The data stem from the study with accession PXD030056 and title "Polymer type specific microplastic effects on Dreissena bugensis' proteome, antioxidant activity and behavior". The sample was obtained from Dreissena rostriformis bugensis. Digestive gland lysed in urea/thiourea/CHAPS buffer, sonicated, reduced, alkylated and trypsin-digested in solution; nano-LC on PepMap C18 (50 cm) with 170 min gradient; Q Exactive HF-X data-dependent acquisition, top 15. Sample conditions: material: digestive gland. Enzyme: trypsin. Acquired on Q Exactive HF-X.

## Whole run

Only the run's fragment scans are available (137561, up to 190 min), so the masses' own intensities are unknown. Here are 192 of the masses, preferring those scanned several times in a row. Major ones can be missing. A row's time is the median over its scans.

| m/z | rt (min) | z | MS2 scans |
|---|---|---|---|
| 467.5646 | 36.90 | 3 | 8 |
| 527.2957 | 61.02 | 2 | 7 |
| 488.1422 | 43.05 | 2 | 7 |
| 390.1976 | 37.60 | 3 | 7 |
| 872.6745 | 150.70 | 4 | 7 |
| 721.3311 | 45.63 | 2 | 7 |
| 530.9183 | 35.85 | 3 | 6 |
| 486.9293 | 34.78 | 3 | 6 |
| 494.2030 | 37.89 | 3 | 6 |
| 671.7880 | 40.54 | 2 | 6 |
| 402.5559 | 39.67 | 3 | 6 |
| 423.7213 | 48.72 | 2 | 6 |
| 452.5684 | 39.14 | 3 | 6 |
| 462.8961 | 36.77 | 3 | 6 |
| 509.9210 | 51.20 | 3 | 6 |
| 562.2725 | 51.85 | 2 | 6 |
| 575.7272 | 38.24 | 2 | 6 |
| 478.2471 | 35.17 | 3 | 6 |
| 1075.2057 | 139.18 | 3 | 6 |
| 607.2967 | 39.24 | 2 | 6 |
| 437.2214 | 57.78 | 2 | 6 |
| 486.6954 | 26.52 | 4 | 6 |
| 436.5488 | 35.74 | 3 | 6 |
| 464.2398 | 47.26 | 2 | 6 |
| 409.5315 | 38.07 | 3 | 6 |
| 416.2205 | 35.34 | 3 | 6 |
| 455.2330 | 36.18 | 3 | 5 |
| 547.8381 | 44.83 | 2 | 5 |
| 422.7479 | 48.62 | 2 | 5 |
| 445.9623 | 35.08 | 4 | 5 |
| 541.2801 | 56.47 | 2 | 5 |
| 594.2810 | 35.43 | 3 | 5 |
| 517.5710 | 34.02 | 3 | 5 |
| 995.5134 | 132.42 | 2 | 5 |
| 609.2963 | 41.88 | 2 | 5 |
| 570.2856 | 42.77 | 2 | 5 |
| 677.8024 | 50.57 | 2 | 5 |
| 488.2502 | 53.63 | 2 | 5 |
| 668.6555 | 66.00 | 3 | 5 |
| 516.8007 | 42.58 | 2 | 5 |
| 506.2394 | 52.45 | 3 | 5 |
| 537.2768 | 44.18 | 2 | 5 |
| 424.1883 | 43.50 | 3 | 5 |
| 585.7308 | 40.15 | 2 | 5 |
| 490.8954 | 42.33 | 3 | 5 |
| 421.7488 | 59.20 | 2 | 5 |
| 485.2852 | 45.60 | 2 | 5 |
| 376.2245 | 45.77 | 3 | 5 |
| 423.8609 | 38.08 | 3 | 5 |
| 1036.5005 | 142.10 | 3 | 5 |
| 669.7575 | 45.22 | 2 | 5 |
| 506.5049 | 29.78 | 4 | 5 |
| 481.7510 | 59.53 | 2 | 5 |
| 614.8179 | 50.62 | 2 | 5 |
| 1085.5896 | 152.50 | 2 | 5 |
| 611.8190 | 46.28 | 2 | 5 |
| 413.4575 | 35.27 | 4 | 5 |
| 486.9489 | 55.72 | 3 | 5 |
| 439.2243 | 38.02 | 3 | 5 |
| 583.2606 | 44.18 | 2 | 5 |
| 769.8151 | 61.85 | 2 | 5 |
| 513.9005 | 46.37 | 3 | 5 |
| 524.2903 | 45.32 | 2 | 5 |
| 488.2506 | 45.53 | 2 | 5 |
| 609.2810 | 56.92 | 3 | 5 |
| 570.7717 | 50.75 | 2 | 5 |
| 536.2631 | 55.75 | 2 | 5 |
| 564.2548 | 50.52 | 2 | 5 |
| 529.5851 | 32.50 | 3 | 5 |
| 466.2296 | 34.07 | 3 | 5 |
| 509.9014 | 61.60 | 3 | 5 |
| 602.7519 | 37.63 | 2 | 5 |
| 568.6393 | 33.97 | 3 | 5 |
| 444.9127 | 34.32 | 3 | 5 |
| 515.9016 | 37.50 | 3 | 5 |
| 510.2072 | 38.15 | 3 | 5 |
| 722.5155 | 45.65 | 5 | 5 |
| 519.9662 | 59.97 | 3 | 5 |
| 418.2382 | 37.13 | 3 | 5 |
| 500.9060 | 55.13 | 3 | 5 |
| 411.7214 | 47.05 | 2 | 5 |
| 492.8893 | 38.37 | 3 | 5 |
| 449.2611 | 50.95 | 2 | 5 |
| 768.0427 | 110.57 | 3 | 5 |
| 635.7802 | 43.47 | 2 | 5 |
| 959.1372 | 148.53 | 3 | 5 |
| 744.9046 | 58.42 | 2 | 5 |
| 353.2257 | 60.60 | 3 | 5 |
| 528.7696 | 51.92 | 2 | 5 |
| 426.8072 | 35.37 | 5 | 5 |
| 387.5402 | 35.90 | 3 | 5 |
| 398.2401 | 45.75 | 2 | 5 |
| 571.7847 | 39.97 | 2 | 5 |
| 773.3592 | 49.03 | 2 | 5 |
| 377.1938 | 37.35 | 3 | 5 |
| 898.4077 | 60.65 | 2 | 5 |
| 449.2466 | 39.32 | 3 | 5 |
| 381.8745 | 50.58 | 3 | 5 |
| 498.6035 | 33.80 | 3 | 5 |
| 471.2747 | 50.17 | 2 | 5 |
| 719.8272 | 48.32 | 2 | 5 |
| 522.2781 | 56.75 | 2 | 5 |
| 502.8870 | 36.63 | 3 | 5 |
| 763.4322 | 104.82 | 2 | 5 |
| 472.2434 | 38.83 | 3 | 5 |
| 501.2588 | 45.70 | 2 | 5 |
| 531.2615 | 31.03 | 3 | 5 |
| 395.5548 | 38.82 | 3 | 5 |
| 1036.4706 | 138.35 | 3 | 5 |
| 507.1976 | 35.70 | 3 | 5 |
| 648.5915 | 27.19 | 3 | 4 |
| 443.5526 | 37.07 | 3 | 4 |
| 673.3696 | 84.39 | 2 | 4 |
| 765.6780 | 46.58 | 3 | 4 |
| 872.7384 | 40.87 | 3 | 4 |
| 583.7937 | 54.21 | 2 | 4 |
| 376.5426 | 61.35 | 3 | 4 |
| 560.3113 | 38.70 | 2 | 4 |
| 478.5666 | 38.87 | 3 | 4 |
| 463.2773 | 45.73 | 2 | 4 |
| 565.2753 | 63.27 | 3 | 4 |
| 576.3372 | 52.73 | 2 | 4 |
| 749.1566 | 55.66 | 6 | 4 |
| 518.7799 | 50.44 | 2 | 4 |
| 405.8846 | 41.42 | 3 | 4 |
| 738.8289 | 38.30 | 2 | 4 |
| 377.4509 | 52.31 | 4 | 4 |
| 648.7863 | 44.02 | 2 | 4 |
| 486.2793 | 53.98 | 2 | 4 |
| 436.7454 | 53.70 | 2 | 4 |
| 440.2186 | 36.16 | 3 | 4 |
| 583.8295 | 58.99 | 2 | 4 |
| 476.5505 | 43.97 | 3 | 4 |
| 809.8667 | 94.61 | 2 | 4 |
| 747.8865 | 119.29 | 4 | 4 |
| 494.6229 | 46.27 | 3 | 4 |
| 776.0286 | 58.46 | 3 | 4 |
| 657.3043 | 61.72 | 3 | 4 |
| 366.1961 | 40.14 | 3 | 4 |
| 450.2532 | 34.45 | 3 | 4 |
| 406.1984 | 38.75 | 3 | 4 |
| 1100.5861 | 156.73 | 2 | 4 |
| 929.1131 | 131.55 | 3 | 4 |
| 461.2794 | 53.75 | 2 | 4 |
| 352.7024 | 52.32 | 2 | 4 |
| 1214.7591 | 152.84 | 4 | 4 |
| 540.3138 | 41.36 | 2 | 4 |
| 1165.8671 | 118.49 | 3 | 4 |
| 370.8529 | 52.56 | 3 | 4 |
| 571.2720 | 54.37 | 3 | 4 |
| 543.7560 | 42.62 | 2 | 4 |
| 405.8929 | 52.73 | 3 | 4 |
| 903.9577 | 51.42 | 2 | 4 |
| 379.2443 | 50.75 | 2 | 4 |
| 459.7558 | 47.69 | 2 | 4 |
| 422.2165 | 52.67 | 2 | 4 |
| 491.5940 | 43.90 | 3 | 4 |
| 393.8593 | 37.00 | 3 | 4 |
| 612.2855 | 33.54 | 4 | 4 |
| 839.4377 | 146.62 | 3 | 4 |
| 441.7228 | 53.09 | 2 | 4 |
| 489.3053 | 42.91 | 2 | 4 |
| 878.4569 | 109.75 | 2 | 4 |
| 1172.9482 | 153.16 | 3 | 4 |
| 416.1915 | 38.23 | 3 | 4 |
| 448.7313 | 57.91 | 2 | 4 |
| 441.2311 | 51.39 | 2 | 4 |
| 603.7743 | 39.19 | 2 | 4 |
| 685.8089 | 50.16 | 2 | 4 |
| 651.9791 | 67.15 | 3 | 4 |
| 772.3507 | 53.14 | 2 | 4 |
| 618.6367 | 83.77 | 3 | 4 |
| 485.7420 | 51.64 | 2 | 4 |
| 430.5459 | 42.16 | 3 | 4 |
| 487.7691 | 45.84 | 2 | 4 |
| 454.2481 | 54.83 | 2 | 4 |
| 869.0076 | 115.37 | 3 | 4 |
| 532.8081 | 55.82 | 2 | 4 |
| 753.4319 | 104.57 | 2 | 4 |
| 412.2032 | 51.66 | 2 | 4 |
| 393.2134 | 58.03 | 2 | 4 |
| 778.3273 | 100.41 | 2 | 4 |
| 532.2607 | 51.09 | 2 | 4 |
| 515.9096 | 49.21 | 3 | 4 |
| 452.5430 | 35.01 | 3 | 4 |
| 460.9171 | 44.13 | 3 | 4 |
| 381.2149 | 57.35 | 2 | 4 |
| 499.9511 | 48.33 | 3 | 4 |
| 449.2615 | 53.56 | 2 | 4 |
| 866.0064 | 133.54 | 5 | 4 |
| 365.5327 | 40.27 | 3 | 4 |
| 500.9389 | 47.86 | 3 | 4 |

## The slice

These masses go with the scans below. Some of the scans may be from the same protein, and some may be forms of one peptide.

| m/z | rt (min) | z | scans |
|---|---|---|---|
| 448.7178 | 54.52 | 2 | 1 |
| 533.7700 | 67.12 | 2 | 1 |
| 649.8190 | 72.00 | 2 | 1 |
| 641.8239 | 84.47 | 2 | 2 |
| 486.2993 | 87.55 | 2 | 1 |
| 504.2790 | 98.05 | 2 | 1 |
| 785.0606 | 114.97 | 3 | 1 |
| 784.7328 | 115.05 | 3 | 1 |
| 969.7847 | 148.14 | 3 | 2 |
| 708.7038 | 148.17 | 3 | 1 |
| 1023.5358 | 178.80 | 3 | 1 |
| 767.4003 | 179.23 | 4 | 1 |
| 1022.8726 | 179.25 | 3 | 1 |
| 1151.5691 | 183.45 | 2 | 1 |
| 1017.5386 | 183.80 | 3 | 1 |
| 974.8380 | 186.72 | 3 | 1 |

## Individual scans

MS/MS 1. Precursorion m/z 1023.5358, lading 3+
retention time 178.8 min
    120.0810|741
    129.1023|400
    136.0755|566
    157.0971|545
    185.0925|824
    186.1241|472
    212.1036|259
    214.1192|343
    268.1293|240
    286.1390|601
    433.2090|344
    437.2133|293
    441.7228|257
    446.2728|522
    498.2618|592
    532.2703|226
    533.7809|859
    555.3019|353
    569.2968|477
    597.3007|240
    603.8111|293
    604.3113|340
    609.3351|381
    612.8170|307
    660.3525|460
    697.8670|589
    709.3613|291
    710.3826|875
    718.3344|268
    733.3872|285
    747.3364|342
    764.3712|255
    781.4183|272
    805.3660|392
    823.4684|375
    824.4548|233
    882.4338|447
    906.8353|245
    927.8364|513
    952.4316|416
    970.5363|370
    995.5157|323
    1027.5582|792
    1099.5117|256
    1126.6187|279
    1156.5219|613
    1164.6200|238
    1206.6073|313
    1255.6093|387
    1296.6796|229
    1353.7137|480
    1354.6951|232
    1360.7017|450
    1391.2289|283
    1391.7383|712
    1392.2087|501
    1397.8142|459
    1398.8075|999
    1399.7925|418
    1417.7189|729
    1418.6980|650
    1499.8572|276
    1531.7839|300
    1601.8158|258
Candidates:
1) SPTPGGGSVAALAASLGAALGSM[Oxidation]VGFLTYGNKK isolated at M+2 | 90%
From: Formimidoyltransferase-cyclodeaminase (DPMN_065497, A0A9D3YTN5, Dreissena polymorpha)
Annotation:
imm. F: 120.0810
y1-H2O: 129.1023
imm. Y: 136.0755
a2: 157.0971
b2: 185.0925
internal PGG: 212.1036
b3-H2O: 268.1293
b3: 286.1390
y4: 446.2728
y10-NH3 2+: 555.3019
y5: 609.3351
y13 2+: 709.3613
y6: 710.3826
y7: 823.4684
b11: 882.4338
y8: 970.5363
b12: 995.5157
y9: 1027.5582
y10: 1126.6187
b15-H2O: 1206.6073
y13-CH4SO: 1353.7137
y12: 1360.7017
y30 2+: 1391.2289
y30 2+ iso1: 1391.7383
y13: 1417.7189

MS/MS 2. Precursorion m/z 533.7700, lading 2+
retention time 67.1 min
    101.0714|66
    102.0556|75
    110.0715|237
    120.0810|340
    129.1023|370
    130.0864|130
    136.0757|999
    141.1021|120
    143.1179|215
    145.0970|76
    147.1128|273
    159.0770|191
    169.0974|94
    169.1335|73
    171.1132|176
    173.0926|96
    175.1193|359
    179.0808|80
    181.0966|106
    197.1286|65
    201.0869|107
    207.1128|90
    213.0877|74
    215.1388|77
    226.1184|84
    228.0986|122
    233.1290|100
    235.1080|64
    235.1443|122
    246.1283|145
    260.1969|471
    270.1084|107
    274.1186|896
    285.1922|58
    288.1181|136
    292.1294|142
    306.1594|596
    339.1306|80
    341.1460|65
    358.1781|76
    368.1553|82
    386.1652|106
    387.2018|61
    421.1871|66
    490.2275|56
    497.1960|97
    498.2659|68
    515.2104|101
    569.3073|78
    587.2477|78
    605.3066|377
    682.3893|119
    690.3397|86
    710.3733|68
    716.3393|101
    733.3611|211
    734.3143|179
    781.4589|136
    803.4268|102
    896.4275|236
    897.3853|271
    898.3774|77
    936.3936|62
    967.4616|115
Candidates:
1) VAYQAIDMR | 99%
From: Formimidoyltransferase-cyclodeaminase (DPMN_065497, A0A9D3YTN5, Dreissena polymorpha)
Annotation:
imm. Q: 101.0714
imm. Y: 136.0757
a2: 143.1179
b2: 171.1132
y1: 175.1193
y2: 306.1594
y6-H2O 2+: 358.1781
y3: 421.1871
y5: 605.3066
y6-NH3: 716.3393
y6: 733.3611
y7: 896.4275
y8: 967.4616

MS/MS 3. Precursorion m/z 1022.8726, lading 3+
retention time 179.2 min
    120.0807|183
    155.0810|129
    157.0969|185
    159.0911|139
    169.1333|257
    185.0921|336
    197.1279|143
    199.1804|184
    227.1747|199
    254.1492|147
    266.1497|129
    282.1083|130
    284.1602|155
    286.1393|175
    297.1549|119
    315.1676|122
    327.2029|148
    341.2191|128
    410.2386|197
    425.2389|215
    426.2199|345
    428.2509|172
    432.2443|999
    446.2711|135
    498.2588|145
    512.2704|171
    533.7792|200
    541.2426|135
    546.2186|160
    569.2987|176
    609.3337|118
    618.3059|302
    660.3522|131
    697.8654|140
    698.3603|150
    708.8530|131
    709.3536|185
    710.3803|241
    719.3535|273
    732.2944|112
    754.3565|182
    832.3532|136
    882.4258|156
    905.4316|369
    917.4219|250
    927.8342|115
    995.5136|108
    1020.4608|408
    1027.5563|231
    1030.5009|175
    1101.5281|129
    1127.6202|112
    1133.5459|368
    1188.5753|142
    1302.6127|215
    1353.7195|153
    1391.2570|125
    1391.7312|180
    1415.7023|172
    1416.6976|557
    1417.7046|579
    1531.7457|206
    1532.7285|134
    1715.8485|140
Candidates:
1) SPTPGGGSVAALAASLGAALGSM[Oxidation]VGFLTYGNKK | 90%
From: Formimidoyltransferase-cyclodeaminase (DPMN_065497, A0A9D3YTN5, Dreissena polymorpha)
Annotation:
imm. F: 120.0807
a2: 157.0969
b2: 185.0921
b3: 286.1393
internal GSVA: 315.1676
internal AALA: 327.2029
y4: 446.2711
y5: 609.3337
y13 2+: 709.3536
y6: 710.3803
b11: 882.4258
b12: 995.5136
y9: 1027.5563
y13-CH4SO: 1353.7195
y13: 1417.7046

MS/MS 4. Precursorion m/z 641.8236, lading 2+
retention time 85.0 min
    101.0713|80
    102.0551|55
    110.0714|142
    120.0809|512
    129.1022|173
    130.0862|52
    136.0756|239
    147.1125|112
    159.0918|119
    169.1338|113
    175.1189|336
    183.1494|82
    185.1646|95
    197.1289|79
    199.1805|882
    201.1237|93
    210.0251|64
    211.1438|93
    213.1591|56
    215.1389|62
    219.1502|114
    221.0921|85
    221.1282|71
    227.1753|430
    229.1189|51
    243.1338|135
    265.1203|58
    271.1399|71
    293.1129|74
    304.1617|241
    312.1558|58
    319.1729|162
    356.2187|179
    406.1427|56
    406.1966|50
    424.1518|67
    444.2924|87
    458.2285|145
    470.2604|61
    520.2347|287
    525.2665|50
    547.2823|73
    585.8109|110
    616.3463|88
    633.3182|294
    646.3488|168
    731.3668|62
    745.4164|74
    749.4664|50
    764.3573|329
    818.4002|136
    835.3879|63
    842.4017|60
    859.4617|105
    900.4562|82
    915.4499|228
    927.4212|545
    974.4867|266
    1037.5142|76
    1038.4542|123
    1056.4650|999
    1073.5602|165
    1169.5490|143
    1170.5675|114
Candidates:
1) IIEYMISEER | 99%
From: Formimidoyltransferase-cyclodeaminase (DPMN_065497, A0A9D3YTN5, Dreissena polymorpha)
Annotation:
imm. E: 102.0551
imm. Y: 136.0756
y1: 175.1189
a2: 199.1805
internal IS: 201.1237
internal IE-CO: 215.1389
b2: 227.1753
internal IE: 243.1338
internal EY-CO: 265.1203
internal EY: 293.1129
y2: 304.1617
b3: 356.2187
internal EYM-H2O: 406.1427
internal IEY: 406.1966
internal EYM: 424.1518
y4: 520.2347
y5: 633.3182
y6: 764.3573
y7: 927.4212
y8-H2O: 1038.4542
y8: 1056.4650
y9: 1169.5490

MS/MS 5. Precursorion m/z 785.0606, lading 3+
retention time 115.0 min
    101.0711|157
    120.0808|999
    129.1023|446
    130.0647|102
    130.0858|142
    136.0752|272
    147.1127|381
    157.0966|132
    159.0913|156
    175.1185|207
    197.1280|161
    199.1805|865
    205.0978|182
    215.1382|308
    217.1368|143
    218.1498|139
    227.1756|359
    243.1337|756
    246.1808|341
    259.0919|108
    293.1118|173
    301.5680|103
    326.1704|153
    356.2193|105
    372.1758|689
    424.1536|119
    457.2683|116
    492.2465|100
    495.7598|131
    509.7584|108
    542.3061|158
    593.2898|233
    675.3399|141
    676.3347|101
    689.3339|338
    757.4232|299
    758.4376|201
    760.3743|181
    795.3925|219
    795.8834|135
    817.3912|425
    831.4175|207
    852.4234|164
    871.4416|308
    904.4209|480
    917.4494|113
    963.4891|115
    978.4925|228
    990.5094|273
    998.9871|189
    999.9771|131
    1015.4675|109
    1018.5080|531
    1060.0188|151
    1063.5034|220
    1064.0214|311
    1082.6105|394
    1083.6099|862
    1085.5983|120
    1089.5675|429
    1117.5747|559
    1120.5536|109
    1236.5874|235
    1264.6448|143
Candidates:
1) IIEYMISEEREGPLVTMDVK isolated at M+1 | 85%
From: Formimidoyltransferase-cyclodeaminase (DPMN_065497, A0A9D3YTN5, Dreissena polymorpha)
Annotation:
y1-H2O: 129.1023
y1-NH3: 130.0858
imm. Y: 136.0752
y1: 147.1127
a2: 199.1805
b2: 227.1756
y2: 246.1808
b3: 356.2193
internal EYM: 424.1536
y4: 492.2465
y5: 593.2898
y6-NH3: 675.3399
y14 2+: 795.3925
b15-H2O 2+: 871.4416
y16 2+: 917.4494
y17 2+: 998.9871
y18 2+: 1063.5034
b10: 1264.6448

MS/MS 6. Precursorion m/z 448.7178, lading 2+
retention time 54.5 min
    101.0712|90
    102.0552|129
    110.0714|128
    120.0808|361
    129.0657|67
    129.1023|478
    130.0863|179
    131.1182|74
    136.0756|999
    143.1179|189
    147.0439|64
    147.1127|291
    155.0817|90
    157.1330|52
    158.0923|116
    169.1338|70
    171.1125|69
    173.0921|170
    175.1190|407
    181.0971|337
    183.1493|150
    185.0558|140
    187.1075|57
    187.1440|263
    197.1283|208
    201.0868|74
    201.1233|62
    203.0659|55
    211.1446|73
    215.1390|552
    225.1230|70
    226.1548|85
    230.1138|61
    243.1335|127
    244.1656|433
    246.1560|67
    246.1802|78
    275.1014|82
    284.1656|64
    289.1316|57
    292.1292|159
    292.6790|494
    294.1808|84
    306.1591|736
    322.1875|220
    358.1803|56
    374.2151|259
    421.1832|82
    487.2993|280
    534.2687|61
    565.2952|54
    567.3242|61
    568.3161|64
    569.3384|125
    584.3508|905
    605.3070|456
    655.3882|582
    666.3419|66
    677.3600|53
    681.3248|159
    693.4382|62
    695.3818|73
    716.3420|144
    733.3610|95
Against scan 2, this peptide measures about 170.10 Da lighter. Recurring here: scan 2's y1, y2, y3, y5 and y6.
Candidates:
1) YQAIDMR | 99%
From: Formimidoyltransferase-cyclodeaminase (DPMN_065497, A0A9D3YTN5, Dreissena polymorpha)
Annotation:
imm. Q: 101.0712
imm. Y: 136.0756
y1-NH3: 158.0923
y1: 175.1190
b2-NH3: 275.1014
y2-NH3: 289.1316
b2: 292.1292
y2: 306.1591
y6-H2O 2+: 358.1803
y3: 421.1832
y4: 534.2687
y5: 605.3070
y6-NH3: 716.3420
y6: 733.3610

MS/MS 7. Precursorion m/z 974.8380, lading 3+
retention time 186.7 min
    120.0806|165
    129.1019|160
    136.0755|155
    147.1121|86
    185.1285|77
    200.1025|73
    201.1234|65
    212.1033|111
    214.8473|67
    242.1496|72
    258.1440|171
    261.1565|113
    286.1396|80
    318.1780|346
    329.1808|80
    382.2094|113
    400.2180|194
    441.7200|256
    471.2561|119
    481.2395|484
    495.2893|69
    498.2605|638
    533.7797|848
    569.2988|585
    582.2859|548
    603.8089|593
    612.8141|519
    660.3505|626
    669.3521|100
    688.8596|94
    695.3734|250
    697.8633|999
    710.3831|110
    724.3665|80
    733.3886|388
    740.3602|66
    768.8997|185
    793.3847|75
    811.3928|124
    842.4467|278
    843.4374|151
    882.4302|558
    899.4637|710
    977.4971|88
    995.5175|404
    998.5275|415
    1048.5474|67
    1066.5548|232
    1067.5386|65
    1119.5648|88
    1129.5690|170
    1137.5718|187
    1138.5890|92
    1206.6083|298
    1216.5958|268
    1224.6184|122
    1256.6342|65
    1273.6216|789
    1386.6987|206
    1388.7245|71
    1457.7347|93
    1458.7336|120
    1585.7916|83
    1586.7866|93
Compared with scan 3, this peptide measures about 144.10 Da lighter. Shared peaks include scan 3's b3, b11 and b12. Shifted by that mass: scan 3's y13 to 1273.6216 (y12 here).
Candidates:
1) SPTPGGGSVAALAASLGAALGSMVGFLTYGNK | 95%
From: Formimidoyltransferase-cyclodeaminase (DPMN_065497, A0A9D3YTN5, Dreissena polymorpha)
Annotation:
imm. F: 120.0806
y1-H2O: 129.1019
imm. Y: 136.0755
y1: 147.1121
internal AL: 185.1285
internal GAA: 200.1025
internal SL: 201.1234
internal PGG: 212.1033
internal VAA: 242.1496
a3: 258.1440
y2: 261.1565
b3: 286.1396
y3: 318.1780
internal SVAA: 329.1808
y8-NH3 2+: 441.7200
y4: 481.2395
y5: 582.2859
y6: 695.3734
b9: 740.3602
b10-H2O: 793.3847
b10: 811.3928
y7: 842.4467
b11: 882.4302
y8: 899.4637
b12-H2O: 977.4971
b12: 995.5175
y9: 998.5275
b13-H2O: 1048.5474
b13: 1066.5548
b14-H2O: 1119.5648
y10: 1129.5690
b14: 1137.5718
b15-H2O: 1206.6083
y11: 1216.5958
b15: 1224.6184
y12: 1273.6216
y13: 1386.6987
y14: 1457.7347
y14 iso1: 1458.7336
y16: 1585.7916
y16 iso1: 1586.7866

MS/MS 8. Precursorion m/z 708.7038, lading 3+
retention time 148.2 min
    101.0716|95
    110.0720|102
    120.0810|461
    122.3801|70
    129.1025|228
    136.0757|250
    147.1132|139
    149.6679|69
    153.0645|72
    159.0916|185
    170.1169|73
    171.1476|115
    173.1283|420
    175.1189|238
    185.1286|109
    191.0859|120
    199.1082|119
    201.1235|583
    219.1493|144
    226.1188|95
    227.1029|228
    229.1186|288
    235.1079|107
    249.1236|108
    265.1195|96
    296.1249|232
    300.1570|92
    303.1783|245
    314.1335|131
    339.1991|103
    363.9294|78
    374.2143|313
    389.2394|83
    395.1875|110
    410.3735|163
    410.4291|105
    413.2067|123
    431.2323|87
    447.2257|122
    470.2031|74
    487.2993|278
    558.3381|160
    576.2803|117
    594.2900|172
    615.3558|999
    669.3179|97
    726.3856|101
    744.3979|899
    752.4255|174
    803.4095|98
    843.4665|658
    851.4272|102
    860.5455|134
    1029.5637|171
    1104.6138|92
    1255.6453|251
Candidates:
1) TVYTFVGTPESVVEGALAGAR | 99%
From: Formimidoyltransferase-cyclodeaminase (DPMN_065497, A0A9D3YTN5, Dreissena polymorpha)
Annotation:
imm. F: 120.0810
imm. Y: 136.0757
a2: 173.1283
y1: 175.1189
internal AL: 185.1286
internal TP: 199.1082
b2: 201.1235
internal PE: 227.1029
internal VE: 229.1186
internal TF: 249.1236
internal YT: 265.1195
internal PES-H2O: 296.1249
y3: 303.1783
internal PES: 314.1335
y4: 374.2143
b4-H2O: 447.2257
y5: 487.2993
y6: 558.3381
b5-H2O: 594.2900
y7: 615.3558
y8-H2O: 726.3856
y8: 744.3979
y9: 843.4665
b8-H2O: 851.4272
y11: 1029.5637

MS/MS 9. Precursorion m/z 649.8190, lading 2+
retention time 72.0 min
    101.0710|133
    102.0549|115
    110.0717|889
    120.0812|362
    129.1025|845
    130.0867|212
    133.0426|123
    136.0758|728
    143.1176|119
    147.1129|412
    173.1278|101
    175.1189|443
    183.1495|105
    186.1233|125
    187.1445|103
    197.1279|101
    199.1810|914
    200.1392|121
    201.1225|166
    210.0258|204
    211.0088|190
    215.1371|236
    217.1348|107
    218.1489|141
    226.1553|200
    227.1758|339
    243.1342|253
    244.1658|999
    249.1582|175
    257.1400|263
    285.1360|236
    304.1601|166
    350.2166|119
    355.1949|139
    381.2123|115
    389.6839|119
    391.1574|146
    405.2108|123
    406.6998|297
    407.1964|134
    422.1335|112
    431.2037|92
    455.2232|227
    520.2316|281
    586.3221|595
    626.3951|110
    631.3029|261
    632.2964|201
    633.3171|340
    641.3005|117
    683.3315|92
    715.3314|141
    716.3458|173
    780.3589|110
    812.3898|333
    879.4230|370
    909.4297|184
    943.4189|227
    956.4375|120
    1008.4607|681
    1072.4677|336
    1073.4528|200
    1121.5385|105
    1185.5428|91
Relative to scan 4, this peptide measures about 15.99 Da heavier. The peaks in common include that scan's b2, y1, y2, y4 and y5. Shifted by that mass: scan 4's y6 to 780.3589, y7 to 943.4189, y8 to 1072.4677, y9 to 1185.5428.
Candidates:
1) IIEYM[Oxidation]ISEER | 99%
From: Formimidoyltransferase-cyclodeaminase (DPMN_065497, A0A9D3YTN5, Dreissena polymorpha)
Annotation:
imm. E: 102.0549
imm. Y: 136.0758
y1: 175.1189
a2: 199.1810
b2: 227.1758
y2: 304.1601
y4: 520.2316
y5: 633.3171
precursor-NH3 2+: 641.3005
y6: 780.3589
y7-CH4SO: 879.4230
y7: 943.4189
y8-CH4SO: 1008.4607
y8: 1072.4677
y9: 1185.5428

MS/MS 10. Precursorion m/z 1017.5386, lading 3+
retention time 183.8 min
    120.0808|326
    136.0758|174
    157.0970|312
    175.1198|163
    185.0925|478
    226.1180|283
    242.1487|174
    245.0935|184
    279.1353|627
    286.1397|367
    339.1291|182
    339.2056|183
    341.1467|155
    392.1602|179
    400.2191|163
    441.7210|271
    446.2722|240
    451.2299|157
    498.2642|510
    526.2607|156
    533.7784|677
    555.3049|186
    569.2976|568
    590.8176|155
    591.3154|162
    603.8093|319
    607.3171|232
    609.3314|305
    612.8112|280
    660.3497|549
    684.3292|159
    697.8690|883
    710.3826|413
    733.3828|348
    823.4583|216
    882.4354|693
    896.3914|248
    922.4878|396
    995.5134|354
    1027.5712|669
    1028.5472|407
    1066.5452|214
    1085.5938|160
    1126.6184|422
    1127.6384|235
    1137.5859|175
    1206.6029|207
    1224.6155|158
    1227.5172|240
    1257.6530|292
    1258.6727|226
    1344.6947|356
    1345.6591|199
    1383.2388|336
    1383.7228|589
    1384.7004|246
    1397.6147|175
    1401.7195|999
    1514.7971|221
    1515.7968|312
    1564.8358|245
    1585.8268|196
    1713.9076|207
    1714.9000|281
Compared with scan 3, the neutral mass is about 16.00 Da lighter. The peaks in common include scan 3's b2, b3, b11, b12, y4, y5, y6 and y9. Shifted by that mass: that scan's y13 to 1401.7195.
Candidates:
1) SPTPGGGSVAALAASLGAALGSMVGFLTYGNKK | 98%
From: Formimidoyltransferase-cyclodeaminase (DPMN_065497, A0A9D3YTN5, Dreissena polymorpha)
Annotation:
imm. F: 120.0808
imm. Y: 136.0758
a2: 157.0970
b2: 185.0925
internal VAA: 242.1487
b3: 286.1397
y4: 446.2722
y10-NH3 2+: 555.3049
y5: 609.3314
y6: 710.3826
y7: 823.4583
b11: 882.4354
y30 3+: 922.4878
b12: 995.5134
y9: 1027.5712
y21 2+: 1028.5472
b13: 1066.5452
y10: 1126.6184
b14: 1137.5859
b15-H2O: 1206.6029
b15: 1224.6155
y11: 1257.6530
y12: 1344.6947
y30 2+: 1383.2388
y13-H2O: 1383.7228
y13-NH3: 1384.7004
y13: 1401.7195
y14: 1514.7971
y14 iso1: 1515.7968
y15: 1585.8268
y17: 1713.9076
y17 iso1: 1714.9000

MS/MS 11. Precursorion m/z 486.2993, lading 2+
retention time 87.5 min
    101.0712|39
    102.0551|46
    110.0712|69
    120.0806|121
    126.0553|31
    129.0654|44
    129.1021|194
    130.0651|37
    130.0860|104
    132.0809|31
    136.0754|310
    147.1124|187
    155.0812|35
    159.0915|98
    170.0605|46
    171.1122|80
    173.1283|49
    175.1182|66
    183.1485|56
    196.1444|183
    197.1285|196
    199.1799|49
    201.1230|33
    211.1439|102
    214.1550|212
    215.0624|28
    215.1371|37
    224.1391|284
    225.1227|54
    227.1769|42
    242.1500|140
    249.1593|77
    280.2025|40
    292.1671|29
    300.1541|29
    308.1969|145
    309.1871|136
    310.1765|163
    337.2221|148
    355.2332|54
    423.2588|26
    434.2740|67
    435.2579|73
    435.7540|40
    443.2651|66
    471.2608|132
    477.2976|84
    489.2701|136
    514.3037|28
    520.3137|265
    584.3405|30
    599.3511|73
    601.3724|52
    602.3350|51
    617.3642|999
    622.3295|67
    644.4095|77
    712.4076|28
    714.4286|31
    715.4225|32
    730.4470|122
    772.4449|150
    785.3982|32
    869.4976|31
Candidates:
1) QLIPPLYK | 99%
From: Formimidoyltransferase-cyclodeaminase (DPMN_065497, A0A9D3YTN5, Dreissena polymorpha)
Annotation:
a1: 101.0712
y1-H2O: 129.1021
y1-NH3: 130.0860
imm. Y: 136.0754
y1: 147.1124
internal IP-CO: 183.1485
internal LI-CO: 199.1799
internal IP: 211.1439
a2: 214.1550
b2-H2O: 224.1391
b2-NH3: 225.1227
internal LI: 227.1769
b2: 242.1500
y2-H2O: 292.1671
internal IPP: 308.1969
y5 2+: 309.1871
y2: 310.1765
b3-H2O: 337.2221
b3: 355.2332
y3: 423.2588
b4-H2O: 434.2740
b4-NH3: 435.2579
internal PPLY: 471.2608
precursor-H2O 2+: 477.2976
y4: 520.3137
y5: 617.3642
b6-H2O: 644.4095
y6: 730.4470

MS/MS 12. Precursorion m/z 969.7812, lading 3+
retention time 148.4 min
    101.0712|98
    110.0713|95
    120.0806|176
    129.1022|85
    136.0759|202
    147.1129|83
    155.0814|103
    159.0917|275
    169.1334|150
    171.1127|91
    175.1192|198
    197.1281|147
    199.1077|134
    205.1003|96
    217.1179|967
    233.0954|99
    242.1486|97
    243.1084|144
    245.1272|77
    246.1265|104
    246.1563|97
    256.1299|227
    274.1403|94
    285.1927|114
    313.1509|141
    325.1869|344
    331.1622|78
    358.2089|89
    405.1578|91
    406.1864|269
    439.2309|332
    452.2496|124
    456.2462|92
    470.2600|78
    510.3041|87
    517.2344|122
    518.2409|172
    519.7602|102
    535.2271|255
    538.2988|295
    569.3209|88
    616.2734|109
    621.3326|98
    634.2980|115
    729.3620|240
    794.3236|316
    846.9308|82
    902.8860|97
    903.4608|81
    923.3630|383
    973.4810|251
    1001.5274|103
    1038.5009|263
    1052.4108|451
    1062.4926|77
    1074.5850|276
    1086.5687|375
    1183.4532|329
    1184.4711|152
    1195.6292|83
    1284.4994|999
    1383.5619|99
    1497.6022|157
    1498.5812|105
Candidates: none found

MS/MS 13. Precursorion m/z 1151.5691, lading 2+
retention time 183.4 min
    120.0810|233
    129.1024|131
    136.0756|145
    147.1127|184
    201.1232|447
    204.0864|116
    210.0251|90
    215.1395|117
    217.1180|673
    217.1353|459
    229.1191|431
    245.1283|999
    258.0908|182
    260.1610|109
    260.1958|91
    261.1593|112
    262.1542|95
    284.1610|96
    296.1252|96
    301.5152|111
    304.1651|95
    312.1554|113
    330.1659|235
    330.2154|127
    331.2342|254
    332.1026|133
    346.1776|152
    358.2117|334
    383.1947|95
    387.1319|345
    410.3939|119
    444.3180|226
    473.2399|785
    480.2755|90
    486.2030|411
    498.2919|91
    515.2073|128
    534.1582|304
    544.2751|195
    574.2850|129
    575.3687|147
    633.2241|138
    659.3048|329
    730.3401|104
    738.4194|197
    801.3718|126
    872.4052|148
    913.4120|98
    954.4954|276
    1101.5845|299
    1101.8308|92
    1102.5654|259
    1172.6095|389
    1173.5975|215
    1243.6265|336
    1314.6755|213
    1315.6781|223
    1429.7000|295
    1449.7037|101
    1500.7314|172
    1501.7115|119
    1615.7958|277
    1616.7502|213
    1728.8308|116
Candidates:
1) DLTPFIDADAAAFSEYMLALK | 99%
From: Formimidoyltransferase-cyclodeaminase (DPMN_065497, A0A9D3YTN5, Dreissena polymorpha)
Annotation:
imm. F: 120.0810
y1-H2O: 129.1024
imm. Y: 136.0756
y1: 147.1127
a2: 201.1232
b2: 229.1191
y2: 260.1958
b3-H2O: 312.1554
b3: 330.1659
y3: 331.2342
internal TPF: 346.1776
internal PFI: 358.2117
y4: 444.3180
internal PFID: 473.2399
internal PFIDA: 544.2751
b5: 574.2850
y5: 575.3687
internal PFIDAD: 659.3048
y6: 738.4194
y8: 954.4954
y9: 1101.5845
y10: 1172.6095
y11: 1243.6265
y12: 1314.6755
y12 iso1: 1315.6781
y13: 1429.7000
y14: 1500.7314
y15: 1615.7958
y16: 1728.8308

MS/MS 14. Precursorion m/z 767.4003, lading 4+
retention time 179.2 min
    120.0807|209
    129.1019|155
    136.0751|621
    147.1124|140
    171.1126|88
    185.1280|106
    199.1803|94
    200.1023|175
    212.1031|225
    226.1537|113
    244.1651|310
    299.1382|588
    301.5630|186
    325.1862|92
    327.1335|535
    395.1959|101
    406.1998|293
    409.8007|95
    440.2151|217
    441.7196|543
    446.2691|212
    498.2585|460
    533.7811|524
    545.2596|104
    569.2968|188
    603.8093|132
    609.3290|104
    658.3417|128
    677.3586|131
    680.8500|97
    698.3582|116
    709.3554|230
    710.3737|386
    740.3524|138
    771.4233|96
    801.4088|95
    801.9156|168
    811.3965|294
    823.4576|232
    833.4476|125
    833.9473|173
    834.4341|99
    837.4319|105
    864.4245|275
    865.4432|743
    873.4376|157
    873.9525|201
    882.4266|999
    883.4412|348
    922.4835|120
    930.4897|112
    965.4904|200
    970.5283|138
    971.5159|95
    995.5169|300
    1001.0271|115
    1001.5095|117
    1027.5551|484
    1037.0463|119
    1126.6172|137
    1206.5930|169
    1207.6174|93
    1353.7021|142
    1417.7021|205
Same neutral mass as scan 3, in a different charge state and at about the same time. Shared peaks include that scan's b11, b12, y4, y5, y6, y9, y13 and y13 2+.
Candidates:
1) SPTPGGGSVAALAASLGAALGSM[Oxidation]VGFLTYGNKK | 99%
From: Formimidoyltransferase-cyclodeaminase (DPMN_065497, A0A9D3YTN5, Dreissena polymorpha)
Annotation:
imm. F: 120.0807
y1-H2O: 129.1019
imm. Y: 136.0751
y1: 147.1124
internal VA: 171.1126
internal AL: 185.1280
internal GAA: 200.1023
internal PGG: 212.1031
b5: 440.2151
y4: 446.2691
y5: 609.3290
y13-CH4SO 2+: 677.3586
y12 2+: 680.8500
y13 2+: 709.3554
y6: 710.3737
b9: 740.3524
y15 2+: 801.4088
y15 2+ iso1: 801.9156
b10: 811.3965
y7: 823.4576
y17-CH4SO 2+: 833.4476
y17-CH4SO 2+ iso1: 833.9473
b11-H2O: 864.4245
y17 2+: 865.4432
b11: 882.4266
y19 2+: 965.4904
y8: 970.5283
b12: 995.5169
y20 2+: 1001.0271
y9: 1027.5551
y10: 1126.6172
b15-H2O: 1206.5930
y13-CH4SO: 1353.7021
y13: 1417.7021

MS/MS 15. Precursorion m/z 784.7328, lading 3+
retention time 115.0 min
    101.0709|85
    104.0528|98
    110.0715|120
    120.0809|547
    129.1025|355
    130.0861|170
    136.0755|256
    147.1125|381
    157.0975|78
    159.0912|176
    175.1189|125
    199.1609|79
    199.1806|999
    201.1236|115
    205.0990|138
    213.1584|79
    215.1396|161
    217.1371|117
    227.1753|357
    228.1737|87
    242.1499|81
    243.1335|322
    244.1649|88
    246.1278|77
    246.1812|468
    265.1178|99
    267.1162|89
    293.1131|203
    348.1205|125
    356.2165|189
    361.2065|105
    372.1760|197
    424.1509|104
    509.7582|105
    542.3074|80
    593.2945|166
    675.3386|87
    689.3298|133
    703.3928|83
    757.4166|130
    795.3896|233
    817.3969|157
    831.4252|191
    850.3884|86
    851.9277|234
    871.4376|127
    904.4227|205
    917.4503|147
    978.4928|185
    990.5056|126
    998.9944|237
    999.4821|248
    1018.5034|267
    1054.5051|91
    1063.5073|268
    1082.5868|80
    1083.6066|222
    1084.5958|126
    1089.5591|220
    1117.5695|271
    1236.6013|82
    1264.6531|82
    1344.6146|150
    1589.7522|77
Compared with scan 4, the neutral mass is about 1069.54 Da heavier. The peaks in common include scan 4's b2 and b3. Moved by the same mass: that scan's y4 to 1589.7522 (y14 here).
Candidates:
1) IIEYMISEEREGPLVTMDVK | 90%
From: Formimidoyltransferase-cyclodeaminase (DPMN_065497, A0A9D3YTN5, Dreissena polymorpha)
Annotation:
imm. M: 104.0528
y1-H2O: 129.1025
y1-NH3: 130.0861
imm. Y: 136.0755
y1: 147.1125
a2: 199.1806
internal IS: 201.1236
internal LV: 213.1584
internal IE-CO: 215.1396
b2: 227.1753
internal IE: 243.1335
y2: 246.1812
internal EY-CO: 265.1178
internal EY: 293.1131
internal TMD: 348.1205
b3: 356.2165
y3: 361.2065
internal EYM: 424.1509
y5: 593.2945
y6-NH3: 675.3386
y14 2+: 795.3896
y15 2+: 851.9277
b15-H2O 2+: 871.4376
y16 2+: 917.4503
y17 2+: 998.9944
y18-H2O 2+: 1054.5051
y18 2+: 1063.5073
y14: 1589.7522

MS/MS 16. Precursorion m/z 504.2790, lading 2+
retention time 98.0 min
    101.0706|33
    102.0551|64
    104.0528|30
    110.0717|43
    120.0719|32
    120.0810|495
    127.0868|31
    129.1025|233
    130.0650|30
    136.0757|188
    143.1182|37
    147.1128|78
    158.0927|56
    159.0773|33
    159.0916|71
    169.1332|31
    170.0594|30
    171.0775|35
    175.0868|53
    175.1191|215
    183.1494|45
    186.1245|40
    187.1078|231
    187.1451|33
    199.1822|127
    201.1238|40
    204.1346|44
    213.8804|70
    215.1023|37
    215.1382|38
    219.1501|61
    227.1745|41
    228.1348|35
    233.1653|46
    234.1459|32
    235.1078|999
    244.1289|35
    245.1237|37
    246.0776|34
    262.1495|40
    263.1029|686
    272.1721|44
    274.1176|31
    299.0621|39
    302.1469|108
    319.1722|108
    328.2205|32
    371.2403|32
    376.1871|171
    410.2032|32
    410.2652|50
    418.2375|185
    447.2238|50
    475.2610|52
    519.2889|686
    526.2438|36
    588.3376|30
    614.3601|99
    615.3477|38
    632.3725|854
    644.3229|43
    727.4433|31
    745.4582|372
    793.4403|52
Candidates:
1) DFILTVGSR | 99%
From: Formimidoyltransferase-cyclodeaminase (DPMN_065497, A0A9D3YTN5, Dreissena polymorpha)
Annotation:
imm. F: 120.0810
y1-NH3: 158.0927
y1: 175.1191
internal LT-CO: 187.1451
internal IL-CO: 199.1822
internal TV: 201.1238
internal LT: 215.1382
internal IL: 227.1745
a2: 235.1078
internal VGS: 244.1289
y2-NH3: 245.1237
y2: 262.1495
b2: 263.1029
y3-NH3: 302.1469
y3: 319.1722
internal ILT: 328.2205
b3: 376.1871
y4: 418.2375
y5: 519.2889
y6-H2O: 614.3601
y6-NH3: 615.3477
y6: 632.3725
y7-H2O: 727.4433
y7: 745.4582

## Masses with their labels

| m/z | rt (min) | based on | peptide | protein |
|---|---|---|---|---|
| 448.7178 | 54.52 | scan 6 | YQAIDMR | Formimidoyltransferase-cyclodeaminase (A0A9D3YTN5) |
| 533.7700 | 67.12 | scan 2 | VAYQAIDMR | Formimidoyltransferase-cyclodeaminase (A0A9D3YTN5) |
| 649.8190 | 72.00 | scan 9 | IIEYM[Oxidation]ISEER | Formimidoyltransferase-cyclodeaminase (A0A9D3YTN5) |
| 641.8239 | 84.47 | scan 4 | IIEYMISEER | Formimidoyltransferase-cyclodeaminase (A0A9D3YTN5) |
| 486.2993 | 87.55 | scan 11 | QLIPPLYK | Formimidoyltransferase-cyclodeaminase (A0A9D3YTN5) |
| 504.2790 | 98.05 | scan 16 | DFILTVGSR | Formimidoyltransferase-cyclodeaminase (A0A9D3YTN5) |
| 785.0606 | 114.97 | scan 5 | IIEYMISEEREGPLVTMDVK isolated at M+1 | Formimidoyltransferase-cyclodeaminase (A0A9D3YTN5) |
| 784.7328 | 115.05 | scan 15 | IIEYMISEEREGPLVTMDVK | Formimidoyltransferase-cyclodeaminase (A0A9D3YTN5) |
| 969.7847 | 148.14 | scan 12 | unlabelled | - |
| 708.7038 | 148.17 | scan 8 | TVYTFVGTPESVVEGALAGAR | Formimidoyltransferase-cyclodeaminase (A0A9D3YTN5) |
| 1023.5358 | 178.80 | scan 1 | SPTPGGGSVAALAASLGAALGSM[Oxidation]VGFLTYGNKK isolated at M+2 | Formimidoyltransferase-cyclodeaminase (A0A9D3YTN5) |
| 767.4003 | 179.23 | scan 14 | SPTPGGGSVAALAASLGAALGSM[Oxidation]VGFLTYGNKK | Formimidoyltransferase-cyclodeaminase (A0A9D3YTN5) |
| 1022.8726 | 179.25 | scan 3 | SPTPGGGSVAALAASLGAALGSM[Oxidation]VGFLTYGNKK | Formimidoyltransferase-cyclodeaminase (A0A9D3YTN5) |
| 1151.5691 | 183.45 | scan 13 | DLTPFIDADAAAFSEYMLALK | Formimidoyltransferase-cyclodeaminase (A0A9D3YTN5) |
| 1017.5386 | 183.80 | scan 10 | SPTPGGGSVAALAASLGAALGSMVGFLTYGNKK | Formimidoyltransferase-cyclodeaminase (A0A9D3YTN5) |
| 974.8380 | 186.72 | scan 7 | SPTPGGGSVAALAASLGAALGSMVGFLTYGNK | Formimidoyltransferase-cyclodeaminase (A0A9D3YTN5) |

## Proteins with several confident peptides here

- Scans 1, 2, 3, 4, 5, 6, 7, 8, 9, 10, 11, 13, 14, 15 and 16: 10 peptides of Formimidoyltransferase-cyclodeaminase (DPMN_065497, A0A9D3YTN5, Dreissena polymorpha). These scans cover residues 47-76, 321-382, 392-399 and 403-423 of its 540 residues.